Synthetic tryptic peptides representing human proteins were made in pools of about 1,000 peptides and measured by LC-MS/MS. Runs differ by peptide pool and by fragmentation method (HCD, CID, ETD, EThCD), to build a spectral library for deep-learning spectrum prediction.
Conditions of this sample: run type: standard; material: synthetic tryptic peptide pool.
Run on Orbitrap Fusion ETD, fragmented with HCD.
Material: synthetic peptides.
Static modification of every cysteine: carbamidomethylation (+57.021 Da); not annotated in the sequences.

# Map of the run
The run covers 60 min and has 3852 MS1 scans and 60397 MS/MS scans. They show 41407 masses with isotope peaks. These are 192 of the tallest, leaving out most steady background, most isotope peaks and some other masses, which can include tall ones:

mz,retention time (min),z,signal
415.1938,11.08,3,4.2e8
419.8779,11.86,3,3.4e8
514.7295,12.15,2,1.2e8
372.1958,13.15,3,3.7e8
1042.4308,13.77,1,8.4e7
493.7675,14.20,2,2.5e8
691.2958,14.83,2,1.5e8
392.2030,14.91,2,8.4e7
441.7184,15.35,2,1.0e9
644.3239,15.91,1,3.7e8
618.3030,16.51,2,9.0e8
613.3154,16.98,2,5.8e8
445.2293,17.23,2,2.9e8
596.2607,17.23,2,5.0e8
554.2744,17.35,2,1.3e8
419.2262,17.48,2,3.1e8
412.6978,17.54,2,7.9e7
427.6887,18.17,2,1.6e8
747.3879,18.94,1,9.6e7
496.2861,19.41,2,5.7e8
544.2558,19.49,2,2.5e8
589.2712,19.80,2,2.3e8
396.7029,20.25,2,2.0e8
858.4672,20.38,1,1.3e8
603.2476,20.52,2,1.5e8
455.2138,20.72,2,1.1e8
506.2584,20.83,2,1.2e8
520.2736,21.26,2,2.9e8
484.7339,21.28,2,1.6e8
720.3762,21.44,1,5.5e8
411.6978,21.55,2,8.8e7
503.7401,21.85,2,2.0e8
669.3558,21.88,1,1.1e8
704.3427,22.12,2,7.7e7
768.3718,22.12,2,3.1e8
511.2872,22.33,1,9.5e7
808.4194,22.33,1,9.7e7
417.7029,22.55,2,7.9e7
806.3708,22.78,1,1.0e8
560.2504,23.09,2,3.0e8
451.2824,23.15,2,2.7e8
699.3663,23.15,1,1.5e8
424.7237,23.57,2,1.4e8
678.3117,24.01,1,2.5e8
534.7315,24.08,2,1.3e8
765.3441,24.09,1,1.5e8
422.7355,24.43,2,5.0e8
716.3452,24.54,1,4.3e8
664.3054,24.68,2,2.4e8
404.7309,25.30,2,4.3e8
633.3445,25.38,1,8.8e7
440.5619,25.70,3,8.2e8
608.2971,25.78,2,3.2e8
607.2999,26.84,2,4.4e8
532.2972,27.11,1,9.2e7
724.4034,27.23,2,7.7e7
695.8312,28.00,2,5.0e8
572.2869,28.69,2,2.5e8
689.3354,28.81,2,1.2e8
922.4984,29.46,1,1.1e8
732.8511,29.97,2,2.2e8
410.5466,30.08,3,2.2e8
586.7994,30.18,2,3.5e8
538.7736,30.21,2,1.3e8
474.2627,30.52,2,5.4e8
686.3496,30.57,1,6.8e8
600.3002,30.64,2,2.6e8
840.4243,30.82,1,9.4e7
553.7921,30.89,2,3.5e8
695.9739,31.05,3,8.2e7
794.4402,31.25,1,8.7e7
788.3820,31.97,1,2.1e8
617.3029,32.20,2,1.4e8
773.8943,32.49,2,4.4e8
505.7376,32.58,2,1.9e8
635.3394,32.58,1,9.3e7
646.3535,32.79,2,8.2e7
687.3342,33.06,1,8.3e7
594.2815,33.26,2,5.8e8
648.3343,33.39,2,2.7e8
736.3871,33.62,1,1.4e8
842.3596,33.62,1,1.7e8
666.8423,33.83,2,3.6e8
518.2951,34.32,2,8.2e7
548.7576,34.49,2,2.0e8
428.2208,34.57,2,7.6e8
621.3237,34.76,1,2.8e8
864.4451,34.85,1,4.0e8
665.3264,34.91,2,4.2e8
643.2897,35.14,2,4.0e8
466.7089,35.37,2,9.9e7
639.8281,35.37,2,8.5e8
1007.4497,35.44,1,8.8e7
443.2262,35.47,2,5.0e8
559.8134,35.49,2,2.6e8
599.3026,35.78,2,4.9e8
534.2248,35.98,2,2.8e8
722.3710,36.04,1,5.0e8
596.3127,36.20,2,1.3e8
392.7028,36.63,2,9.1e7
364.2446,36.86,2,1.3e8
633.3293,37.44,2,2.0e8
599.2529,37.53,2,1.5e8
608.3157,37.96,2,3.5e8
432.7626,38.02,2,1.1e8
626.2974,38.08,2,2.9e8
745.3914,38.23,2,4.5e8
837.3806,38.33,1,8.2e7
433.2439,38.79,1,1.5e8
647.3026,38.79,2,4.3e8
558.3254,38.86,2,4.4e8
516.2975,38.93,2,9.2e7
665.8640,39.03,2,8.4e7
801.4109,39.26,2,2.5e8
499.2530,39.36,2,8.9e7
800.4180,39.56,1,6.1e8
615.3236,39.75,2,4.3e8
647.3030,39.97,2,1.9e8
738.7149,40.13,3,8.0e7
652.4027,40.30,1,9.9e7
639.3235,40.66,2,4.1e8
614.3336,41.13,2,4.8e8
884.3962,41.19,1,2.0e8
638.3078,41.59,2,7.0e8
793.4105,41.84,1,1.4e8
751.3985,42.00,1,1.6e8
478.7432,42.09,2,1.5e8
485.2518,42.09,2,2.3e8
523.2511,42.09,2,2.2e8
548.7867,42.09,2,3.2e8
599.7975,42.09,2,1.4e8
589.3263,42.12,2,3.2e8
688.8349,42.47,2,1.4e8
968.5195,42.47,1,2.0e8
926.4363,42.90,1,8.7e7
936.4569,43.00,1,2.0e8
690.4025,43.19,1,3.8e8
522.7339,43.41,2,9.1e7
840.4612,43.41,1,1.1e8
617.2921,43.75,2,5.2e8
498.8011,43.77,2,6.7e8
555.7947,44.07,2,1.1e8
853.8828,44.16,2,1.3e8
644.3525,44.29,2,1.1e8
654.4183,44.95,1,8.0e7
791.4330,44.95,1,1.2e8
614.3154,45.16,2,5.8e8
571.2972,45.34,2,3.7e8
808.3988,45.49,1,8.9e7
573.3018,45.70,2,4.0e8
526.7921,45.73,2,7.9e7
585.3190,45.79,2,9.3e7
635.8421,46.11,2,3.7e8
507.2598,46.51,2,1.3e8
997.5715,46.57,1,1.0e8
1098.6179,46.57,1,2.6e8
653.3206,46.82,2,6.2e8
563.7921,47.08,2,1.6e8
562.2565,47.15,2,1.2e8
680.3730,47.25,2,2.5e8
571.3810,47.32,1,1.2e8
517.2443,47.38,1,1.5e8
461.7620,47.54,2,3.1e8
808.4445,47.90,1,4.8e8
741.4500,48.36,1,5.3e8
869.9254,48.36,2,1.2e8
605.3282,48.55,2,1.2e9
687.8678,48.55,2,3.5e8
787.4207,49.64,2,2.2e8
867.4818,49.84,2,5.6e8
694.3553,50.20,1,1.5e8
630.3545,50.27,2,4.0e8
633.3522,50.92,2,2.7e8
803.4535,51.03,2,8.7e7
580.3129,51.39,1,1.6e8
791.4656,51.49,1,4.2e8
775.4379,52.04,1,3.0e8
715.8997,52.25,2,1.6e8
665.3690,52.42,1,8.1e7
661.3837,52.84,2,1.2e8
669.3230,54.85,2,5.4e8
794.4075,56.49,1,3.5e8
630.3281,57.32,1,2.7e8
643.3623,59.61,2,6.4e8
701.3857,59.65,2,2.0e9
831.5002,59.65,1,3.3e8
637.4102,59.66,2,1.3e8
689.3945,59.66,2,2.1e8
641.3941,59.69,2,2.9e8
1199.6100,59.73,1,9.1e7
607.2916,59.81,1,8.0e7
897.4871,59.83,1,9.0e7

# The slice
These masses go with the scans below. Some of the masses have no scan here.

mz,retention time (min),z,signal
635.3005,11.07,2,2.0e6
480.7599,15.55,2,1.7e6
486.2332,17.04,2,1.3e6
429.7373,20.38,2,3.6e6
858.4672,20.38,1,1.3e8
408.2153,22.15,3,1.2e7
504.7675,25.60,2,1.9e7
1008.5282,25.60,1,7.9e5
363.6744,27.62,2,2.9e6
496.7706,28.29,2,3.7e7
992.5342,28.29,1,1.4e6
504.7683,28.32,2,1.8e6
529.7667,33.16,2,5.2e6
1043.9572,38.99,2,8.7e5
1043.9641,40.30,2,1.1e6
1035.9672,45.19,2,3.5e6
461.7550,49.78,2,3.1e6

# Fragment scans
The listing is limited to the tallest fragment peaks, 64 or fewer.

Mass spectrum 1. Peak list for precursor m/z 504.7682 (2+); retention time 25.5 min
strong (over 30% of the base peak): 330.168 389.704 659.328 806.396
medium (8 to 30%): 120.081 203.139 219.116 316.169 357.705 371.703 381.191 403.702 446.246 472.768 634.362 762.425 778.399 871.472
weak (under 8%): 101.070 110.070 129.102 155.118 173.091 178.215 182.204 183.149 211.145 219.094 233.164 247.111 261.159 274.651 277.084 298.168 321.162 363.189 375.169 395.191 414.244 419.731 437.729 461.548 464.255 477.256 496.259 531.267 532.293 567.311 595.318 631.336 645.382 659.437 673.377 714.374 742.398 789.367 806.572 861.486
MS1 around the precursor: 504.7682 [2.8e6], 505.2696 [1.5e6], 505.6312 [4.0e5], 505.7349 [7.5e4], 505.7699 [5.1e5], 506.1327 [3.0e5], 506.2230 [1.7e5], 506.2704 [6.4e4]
Top candidate: M[Oxidation]VQRQFIA
Estimated confidence: 0.99
Ion assignments:
806.396 b(6)+
330.168 b(5)++
659.328 b(5)+
120.081 Imm-F
219.116 a(2)+
403.702 b(6)++
762.425 y(6)+
203.139 y(2)+
778.399 a(6)+
472.768 prec-CH4SO++
634.362 y(5)+
742.398 b(6)-CH4SO+
247.111 b(2)+
233.164 internal-FI-CO
531.267 b(4)+
395.191 b(6)-NH3++
261.159 internal-FI
861.486 y(7)+
789.367 b(6)-NH3+
375.169 b(3)+
321.162 b(5)-H2O++
631.336 a(5)+
496.259 prec-NH3++
101.070 Imm-Q

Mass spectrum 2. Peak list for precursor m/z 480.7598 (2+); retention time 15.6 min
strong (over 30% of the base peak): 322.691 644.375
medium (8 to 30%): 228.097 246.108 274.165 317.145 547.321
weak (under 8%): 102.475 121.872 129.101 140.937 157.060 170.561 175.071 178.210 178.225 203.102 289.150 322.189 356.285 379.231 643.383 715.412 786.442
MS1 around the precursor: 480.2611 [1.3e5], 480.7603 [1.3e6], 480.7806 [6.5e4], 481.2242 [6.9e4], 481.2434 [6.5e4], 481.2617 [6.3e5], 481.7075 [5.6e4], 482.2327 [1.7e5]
Top candidate: SSAALPARTS
Estimated confidence: 0.85
Ion assignments:
322.691 y(6)++
644.375 y(6)+
228.097 b(3)-H2O+
246.108 b(3)+
317.145 b(4)+
715.412 y(7)+
786.442 y(8)+
289.150 a(4)+
157.060 b(2)-H2O+
175.071 b(2)+

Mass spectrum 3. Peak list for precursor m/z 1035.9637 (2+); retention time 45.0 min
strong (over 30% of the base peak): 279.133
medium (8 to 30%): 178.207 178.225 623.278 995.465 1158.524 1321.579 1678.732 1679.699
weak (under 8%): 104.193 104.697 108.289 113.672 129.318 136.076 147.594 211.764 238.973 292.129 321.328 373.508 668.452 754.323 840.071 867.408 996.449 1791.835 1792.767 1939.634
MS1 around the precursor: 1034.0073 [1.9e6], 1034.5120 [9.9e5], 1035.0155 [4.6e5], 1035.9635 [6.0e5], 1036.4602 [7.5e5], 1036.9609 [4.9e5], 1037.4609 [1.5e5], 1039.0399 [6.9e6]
Top candidate: SRTYDMIQYYQN[Deamidated]DIPY
Estimated confidence: 0.55
Not ruled out: SRTYDMIQYYQNDIPY isolated at M+1 0.20; SRTYDMIQYYQ[Deamidated]NDIPY 0.10
Ion assignments, taking the likeliest candidate:
279.133 y(2)+
1679.699 b(13)+
995.465 b(8)+
1158.524 b(9)+
623.278 b(5)+
1321.579 b(10)+
867.408 b(7)+
1792.767 b(14)+
754.323 b(6)+
136.076 Imm-Y
292.129 internal-QY

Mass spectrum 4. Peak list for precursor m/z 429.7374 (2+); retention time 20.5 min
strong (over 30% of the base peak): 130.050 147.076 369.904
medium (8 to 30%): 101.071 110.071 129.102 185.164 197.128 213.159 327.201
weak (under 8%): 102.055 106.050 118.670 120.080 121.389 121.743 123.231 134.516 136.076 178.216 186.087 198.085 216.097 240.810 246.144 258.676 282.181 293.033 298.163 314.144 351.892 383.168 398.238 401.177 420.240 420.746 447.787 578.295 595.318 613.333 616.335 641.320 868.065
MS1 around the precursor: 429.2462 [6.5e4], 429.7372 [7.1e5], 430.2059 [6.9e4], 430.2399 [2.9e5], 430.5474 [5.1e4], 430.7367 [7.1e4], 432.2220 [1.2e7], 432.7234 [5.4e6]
Top candidate: LVNAQSVQ
Estimated confidence: 0.99
Ion assignments:
147.076 y(1)+
130.050 y(1)-NH3+
185.164 a(2)+
213.159 b(2)+
327.201 b(3)+
101.071 Imm-Q
398.238 b(4)+
314.144 internal-NAQ
595.318 b(6)-H2O+
401.177 internal-NAQS
246.144 y(2)+
216.097 internal-QS
613.333 b(6)+
198.085 internal-QS-H2O
186.087 internal-NA

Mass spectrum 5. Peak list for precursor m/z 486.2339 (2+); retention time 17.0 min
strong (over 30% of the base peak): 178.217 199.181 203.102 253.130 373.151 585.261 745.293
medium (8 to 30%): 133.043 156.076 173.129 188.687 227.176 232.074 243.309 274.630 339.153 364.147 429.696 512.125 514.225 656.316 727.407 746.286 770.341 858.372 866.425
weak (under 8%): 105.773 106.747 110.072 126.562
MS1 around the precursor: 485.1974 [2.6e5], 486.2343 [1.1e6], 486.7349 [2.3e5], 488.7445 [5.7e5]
Top candidate: ILCASSSPH
Estimated confidence: 0.75
Ion assignments:
745.293 y(7)+
199.181 a(2)+
253.130 y(2)+
585.261 y(6)+
373.151 y(7)++
227.176 b(2)+
514.225 y(5)+
858.372 y(8)+
156.076 y(1)+
133.043 Imm-C(cam)
429.696 y(8)++
364.147 y(7)-H2O++
232.074 internal-CA
110.072 Imm-H

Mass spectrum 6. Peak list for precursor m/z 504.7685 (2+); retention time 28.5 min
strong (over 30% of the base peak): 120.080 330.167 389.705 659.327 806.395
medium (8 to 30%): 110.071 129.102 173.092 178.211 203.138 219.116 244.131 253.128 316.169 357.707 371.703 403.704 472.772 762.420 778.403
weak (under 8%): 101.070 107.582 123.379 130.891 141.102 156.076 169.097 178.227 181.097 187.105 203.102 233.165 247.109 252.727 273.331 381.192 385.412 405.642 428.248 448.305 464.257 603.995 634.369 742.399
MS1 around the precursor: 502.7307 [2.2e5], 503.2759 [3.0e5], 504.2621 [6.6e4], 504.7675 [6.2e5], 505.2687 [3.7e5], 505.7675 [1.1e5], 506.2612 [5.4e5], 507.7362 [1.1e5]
Same precursor as scan 1, but 3 min later. Recurring here: that scan's b(2)+, b(5)+, b(5)++, b(6)+, b(6)++, y(2)+, y(5)+ and y(6)+.
Top candidate: M[Oxidation]VQRQFIA
Estimated confidence: 0.99
Ion assignments:
806.395 b(6)+
330.167 b(5)++
659.327 b(5)+
120.080 Imm-F
403.704 b(6)++
219.116 a(2)+
778.403 a(6)+
203.138 y(2)+
762.420 y(6)+
742.399 b(6)-CH4SO+
247.109 b(2)+
634.369 y(5)+
101.070 Imm-Q

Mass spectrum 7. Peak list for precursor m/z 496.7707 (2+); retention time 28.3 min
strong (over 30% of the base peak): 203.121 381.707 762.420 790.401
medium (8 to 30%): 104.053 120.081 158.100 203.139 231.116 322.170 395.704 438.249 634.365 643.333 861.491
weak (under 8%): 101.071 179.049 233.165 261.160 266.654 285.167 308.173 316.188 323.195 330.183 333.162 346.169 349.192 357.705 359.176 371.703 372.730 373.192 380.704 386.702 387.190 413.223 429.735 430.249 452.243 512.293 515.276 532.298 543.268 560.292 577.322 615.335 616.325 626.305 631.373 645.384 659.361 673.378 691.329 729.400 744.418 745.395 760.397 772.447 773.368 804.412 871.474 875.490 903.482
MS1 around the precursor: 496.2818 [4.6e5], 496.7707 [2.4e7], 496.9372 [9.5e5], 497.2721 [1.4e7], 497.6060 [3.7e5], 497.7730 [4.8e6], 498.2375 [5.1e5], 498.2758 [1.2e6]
Against scan 1, the neutral mass is about 16.00 Da lighter. Shared peaks include scan 1's y(2)+, y(5)+, y(6)+ and y(7)+. Shifted by that mass, divided by the ion's charge: that scan's b(2)+ to 231.116, b(3)+ to 359.176, b(4)+ to 515.276, b(5)+ to 643.333, b(5)++ to 322.170.
Top candidate: MVQRQFIA
Estimated confidence: 0.99
Ion assignments:
790.401 b(6)+
762.420 y(6)+
203.121 a(2)+
643.333 b(5)+
395.704 b(6)++
322.170 b(5)++
231.116 b(2)+
861.491 y(7)+
120.081 Imm-F
104.053 Imm-M
634.365 y(5)+
203.139 y(2)+
560.292 internal-QRQF
515.276 b(4)+
903.482 b(7)+
745.395 y(6)-NH3+
233.165 internal-FI-CO
387.190 b(6)-NH3++
773.368 b(6)-NH3+
615.335 a(5)+
261.160 internal-FI
413.223 internal-QRQ
101.071 Imm-Q
875.490 a(7)+
386.702 b(6)-H2O++
285.167 internal-QR
512.293 internal-VQRQ
626.305 b(5)-NH3+
359.176 b(3)+
452.243 b(7)++

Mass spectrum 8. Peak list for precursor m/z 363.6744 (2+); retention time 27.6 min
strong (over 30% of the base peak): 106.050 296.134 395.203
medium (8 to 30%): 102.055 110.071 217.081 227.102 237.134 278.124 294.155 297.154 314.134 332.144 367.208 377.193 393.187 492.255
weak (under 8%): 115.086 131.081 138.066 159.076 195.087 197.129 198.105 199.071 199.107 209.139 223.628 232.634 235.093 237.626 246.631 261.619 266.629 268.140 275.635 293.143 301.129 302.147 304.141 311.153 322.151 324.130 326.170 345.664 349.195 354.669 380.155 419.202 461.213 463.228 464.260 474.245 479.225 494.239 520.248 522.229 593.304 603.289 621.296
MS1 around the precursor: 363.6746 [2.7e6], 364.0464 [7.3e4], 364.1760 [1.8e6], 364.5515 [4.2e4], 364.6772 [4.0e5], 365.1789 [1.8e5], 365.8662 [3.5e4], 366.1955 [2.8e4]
Top candidate: GTHVPES
Estimated confidence: 0.70
Ion assignments:
296.134 b(3)+
395.203 b(4)+
106.050 y(1)+
367.208 a(4)+
110.071 Imm-H
217.081 y(2)-H2O+
492.255 b(5)+
314.134 y(3)-H2O+
102.055 Imm-E
227.102 internal-PE
237.134 internal-HV
278.124 b(3)-H2O+
377.193 b(4)-H2O+
332.144 y(3)+
621.296 b(6)+
464.260 a(5)+
246.631 b(5)++
209.139 internal-HV-CO
354.669 prec-H2O++
199.107 internal-PE-CO
593.304 a(6)+
311.153 b(6)++
302.147 b(6)-H2O++
474.245 b(5)-H2O+
275.635 y(5)-H2O++
268.140 a(3)+
235.093 y(2)+
463.228 internal-HVPE
326.170 internal-VPE
198.105 b(4)++
237.626 b(5)-H2O++
131.081 a(2)+
159.076 b(2)+
197.129 internal-VP
603.289 b(6)-H2O+

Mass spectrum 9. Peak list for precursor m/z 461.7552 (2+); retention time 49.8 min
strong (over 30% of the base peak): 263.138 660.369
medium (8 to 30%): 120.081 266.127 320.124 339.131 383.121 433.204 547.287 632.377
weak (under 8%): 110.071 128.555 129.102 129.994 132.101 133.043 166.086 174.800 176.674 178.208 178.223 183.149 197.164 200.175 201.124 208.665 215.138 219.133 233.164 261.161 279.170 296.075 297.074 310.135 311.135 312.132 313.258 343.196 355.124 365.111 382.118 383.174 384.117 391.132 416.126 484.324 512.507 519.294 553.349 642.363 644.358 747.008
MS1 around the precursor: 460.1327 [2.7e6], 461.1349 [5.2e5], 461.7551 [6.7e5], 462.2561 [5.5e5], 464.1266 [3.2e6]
Top candidate: KVDGFLPF
Estimated confidence: 0.98
Ion assignments:
263.138 y(2)+
660.369 b(6)+
632.377 a(6)+
120.081 Imm-F
547.287 b(5)+
320.124 internal-DGF
433.204 internal-DGFL
233.164 internal-FL-CO
166.086 y(1)+
642.363 b(6)-H2O+
519.294 a(5)+
261.161 internal-FL
200.175 a(2)+
343.196 b(3)+

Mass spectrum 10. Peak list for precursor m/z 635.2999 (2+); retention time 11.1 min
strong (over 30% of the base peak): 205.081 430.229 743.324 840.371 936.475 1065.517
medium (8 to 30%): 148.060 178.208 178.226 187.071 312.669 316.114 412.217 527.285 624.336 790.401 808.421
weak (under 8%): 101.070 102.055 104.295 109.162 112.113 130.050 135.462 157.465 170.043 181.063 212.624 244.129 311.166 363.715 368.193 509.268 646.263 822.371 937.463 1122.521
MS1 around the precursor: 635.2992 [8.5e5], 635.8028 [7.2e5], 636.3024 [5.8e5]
Top candidate: KATEPPPSQEGE
Estimated confidence: 0.99
Ion assignments:
840.371 y(8)+
430.229 b(4)+
743.324 y(7)+
205.081 y(2)+
936.475 b(9)+
1065.517 b(10)+
808.421 b(8)+
527.285 b(5)+
312.669 b(6)++
148.060 y(1)+
412.217 b(4)-H2O+
187.071 y(2)-H2O+
316.114 y(3)-H2O+
624.336 b(6)+
790.401 b(8)-H2O+
130.050 y(1)-H2O+
1122.521 b(11)+
102.055 Imm-E
646.263 y(6)+
822.371 y(8)-H2O+
509.268 b(5)-H2O+
101.070 Imm-Q

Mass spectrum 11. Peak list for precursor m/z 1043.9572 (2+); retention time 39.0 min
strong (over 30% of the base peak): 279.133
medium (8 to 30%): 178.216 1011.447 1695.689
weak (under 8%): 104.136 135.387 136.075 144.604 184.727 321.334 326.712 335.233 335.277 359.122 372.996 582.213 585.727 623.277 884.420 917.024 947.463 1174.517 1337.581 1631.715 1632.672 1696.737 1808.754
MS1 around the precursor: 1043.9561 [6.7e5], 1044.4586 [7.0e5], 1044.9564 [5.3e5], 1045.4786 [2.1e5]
Top candidate: SRTYDM[Oxidation]IQYYQN[Deamidated]DIPY
Estimated confidence: 0.70
Not ruled out: SRTYDM[Oxidation]IQYYQ[Deamidated]NDIPY 0.15
Ion assignments, taking the likeliest candidate:
279.133 y(2)+
1695.689 b(13)+
1011.447 b(8)+
1174.517 b(9)+
136.075 Imm-Y
623.277 b(5)+
1337.581 b(10)+

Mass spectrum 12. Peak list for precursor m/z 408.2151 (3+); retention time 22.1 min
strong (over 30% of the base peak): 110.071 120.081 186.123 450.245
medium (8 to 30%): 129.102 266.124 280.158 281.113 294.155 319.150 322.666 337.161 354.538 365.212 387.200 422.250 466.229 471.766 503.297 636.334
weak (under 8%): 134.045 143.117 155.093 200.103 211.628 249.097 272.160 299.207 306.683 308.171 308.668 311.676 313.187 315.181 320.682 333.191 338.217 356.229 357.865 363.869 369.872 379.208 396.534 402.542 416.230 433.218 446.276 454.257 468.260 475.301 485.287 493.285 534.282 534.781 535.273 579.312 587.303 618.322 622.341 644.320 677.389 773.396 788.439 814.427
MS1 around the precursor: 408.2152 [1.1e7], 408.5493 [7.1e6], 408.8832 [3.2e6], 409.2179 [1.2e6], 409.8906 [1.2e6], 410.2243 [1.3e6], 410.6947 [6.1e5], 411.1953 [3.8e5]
Top candidate: HQAIHGIGKFD
Estimated confidence: 0.99
Ion assignments:
110.071 Imm-H
450.245 b(4)+
120.081 Imm-F
186.123 internal-GK
322.666 b(6)++
294.155 b(5)++
337.161 b(3)+
266.124 b(2)+
281.113 y(2)+
387.200 y(7)++
636.334 y(6)+
422.250 a(4)+
466.229 y(4)+
319.150 b(3)-H2O+
471.766 b(9)++
134.045 y(1)+
644.320 b(6)+
379.208 b(7)++
534.781 y(10)-NH3++
249.097 b(2)-NH3+
200.103 internal-QA
773.396 y(7)+
356.229 internal-GIGK
534.282 y(10)-H2O++
313.187 internal-QAI
446.276 internal-IGKF
579.312 y(5)+
333.191 internal-GKF
308.171 internal-IHG
433.218 b(4)-NH3+
587.303 b(5)+
402.542 prec-NH3+++
299.207 internal-IGK
814.427 b(8)+
618.322 y(6)-H2O+

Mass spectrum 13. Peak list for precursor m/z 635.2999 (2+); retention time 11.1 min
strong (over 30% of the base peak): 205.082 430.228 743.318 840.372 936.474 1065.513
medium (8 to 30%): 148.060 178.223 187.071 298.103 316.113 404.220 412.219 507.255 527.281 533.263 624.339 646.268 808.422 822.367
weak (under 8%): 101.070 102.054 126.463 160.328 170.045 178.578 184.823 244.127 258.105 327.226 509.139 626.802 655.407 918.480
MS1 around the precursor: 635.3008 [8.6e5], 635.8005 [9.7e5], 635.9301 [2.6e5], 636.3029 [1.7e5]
The same precursor as scan 10 and at about the same time. The peaks in common include scan 10's b(8)+, b(9)+, b(10)+, y(1)+, y(2)+, y(6)+, y(7)+ and y(8)+.
Top candidate: KATEPPPSQEGE
Estimated confidence: 0.99
Ion assignments:
840.372 y(8)+
430.228 b(4)+
936.474 b(9)+
205.082 y(2)+
743.318 y(7)+
1065.513 b(10)+
148.060 y(1)+
412.219 b(4)-H2O+
808.422 b(8)+
527.281 b(5)+
646.268 y(6)+
624.339 b(6)+
316.113 y(3)-H2O+
533.263 b(10)++
187.071 y(2)-H2O+
822.367 y(8)-H2O+
507.255 internal-PPPSQ
102.054 Imm-E
258.105 internal-QE
101.070 Imm-Q

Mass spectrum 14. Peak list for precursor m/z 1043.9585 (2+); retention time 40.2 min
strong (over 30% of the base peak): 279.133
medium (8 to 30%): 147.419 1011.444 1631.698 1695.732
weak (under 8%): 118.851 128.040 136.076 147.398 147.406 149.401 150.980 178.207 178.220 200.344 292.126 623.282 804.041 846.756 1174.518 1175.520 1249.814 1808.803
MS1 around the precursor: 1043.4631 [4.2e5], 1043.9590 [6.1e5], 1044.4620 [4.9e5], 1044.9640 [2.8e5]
Top candidate: SRTYDM[Oxidation]IQYYQN[Deamidated]DIPY
Estimated confidence: 0.65
Not ruled out: SRTYDM[Oxidation]IQYYQ[Deamidated]NDIPY 0.15
Ion assignments, taking the likeliest candidate:
279.133 y(2)+
1631.698 b(13)-CH4SO+
1011.444 b(8)+
136.076 Imm-Y
1175.520 b(9)+ M+1
1174.518 b(9)+
1808.803 b(14)+
292.126 internal-QY
623.282 b(5)+

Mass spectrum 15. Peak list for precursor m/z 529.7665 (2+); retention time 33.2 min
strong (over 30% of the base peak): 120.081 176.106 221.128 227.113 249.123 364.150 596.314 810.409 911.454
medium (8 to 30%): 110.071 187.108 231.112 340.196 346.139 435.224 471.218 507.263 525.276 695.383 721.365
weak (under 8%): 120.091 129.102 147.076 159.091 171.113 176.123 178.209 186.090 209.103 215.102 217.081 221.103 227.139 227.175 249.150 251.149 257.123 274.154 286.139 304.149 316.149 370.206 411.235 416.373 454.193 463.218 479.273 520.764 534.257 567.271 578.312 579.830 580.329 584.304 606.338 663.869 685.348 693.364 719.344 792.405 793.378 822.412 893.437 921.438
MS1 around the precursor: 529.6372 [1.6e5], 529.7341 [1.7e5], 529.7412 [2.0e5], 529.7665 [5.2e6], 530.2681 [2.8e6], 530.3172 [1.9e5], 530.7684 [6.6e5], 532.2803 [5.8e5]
Top candidate: FTDVANAIHA
Estimated confidence: 0.99
Ion assignments:
810.409 y(8)+
120.081 Imm-F
221.128 a(2)+
227.113 y(2)+
596.314 y(6)+
364.150 b(3)+
249.123 b(2)+
911.454 y(9)+
695.383 y(7)+
346.139 b(3)-H2O+
525.276 y(5)+
231.112 b(2)-H2O+
110.071 Imm-H
340.196 y(3)+
435.224 a(4)+
187.108 internal-DV-CO
217.081 internal-TD
520.764 prec-H2O++
411.235 y(4)+
792.405 y(8)-H2O+
209.103 y(2)-H2O+
257.123 internal-ANA
793.378 y(8)-NH3+
251.149 internal-IH
463.218 b(4)+
316.149 internal-TDV
370.206 internal-ANAI
893.437 y(9)-H2O+
215.102 internal-DV
171.113 internal-VA
534.257 b(5)+
286.139 internal-DVA

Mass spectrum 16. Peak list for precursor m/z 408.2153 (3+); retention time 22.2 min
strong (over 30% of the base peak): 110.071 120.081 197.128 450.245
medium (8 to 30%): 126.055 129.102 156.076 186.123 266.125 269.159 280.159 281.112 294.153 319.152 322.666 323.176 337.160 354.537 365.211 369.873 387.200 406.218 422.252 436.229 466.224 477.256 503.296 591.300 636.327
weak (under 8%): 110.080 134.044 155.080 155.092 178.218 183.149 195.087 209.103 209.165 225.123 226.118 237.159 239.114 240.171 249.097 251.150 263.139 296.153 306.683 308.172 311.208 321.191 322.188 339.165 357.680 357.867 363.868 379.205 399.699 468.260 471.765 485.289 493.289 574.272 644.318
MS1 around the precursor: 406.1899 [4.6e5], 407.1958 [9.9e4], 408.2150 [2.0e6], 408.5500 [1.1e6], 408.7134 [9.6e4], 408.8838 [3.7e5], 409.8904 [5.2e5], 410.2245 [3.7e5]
Same precursor as scan 12 and at about the same time. Recurring here: that scan's b(6)++, b(7)++, b(9)++, y(1)+, y(2)+, y(4)+, y(6)+ and y(7)++.
Top candidate: HQAIHGIGKFD
Estimated confidence: 0.99
Ion assignments:
110.071 Imm-H
120.081 Imm-F
450.245 b(4)+
186.123 internal-GK
322.666 b(6)++
294.153 b(5)++
337.160 b(3)+
387.200 y(7)++
266.125 b(2)+
281.112 y(2)+
636.327 y(6)+
422.252 a(4)+
319.152 b(3)-H2O+
466.224 y(4)+
251.150 internal-IH
134.044 y(1)+
322.188 internal-AIH
471.765 b(9)++
195.087 internal-HG
644.318 b(6)+
249.097 b(2)-NH3+
379.205 b(7)++
308.172 internal-IHG

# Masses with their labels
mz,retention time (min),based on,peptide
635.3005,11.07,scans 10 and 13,KATEPPPSQEGE
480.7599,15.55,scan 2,SSAALPARTS
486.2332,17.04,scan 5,ILCASSSPH (uncertain)
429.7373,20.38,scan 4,LVNAQSVQ
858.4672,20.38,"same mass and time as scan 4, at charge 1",LVNAQSVQ
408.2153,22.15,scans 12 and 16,HQAIHGIGKFD
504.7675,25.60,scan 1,M[Oxidation]VQRQFIA
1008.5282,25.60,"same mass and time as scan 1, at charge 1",M[Oxidation]VQRQFIA
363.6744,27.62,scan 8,GTHVPES (uncertain)
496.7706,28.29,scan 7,MVQRQFIA
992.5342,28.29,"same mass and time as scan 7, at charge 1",MVQRQFIA
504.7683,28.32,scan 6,M[Oxidation]VQRQFIA
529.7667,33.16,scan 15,FTDVANAIHA
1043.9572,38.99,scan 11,SRTYDM[Oxidation]IQYYQN[Deamidated]DIPY (uncertain)
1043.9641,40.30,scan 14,SRTYDM[Oxidation]IQYYQN[Deamidated]DIPY (uncertain)
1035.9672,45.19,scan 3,SRTYDMIQYYQN[Deamidated]DIPY (uncertain)
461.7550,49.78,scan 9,KVDGFLPF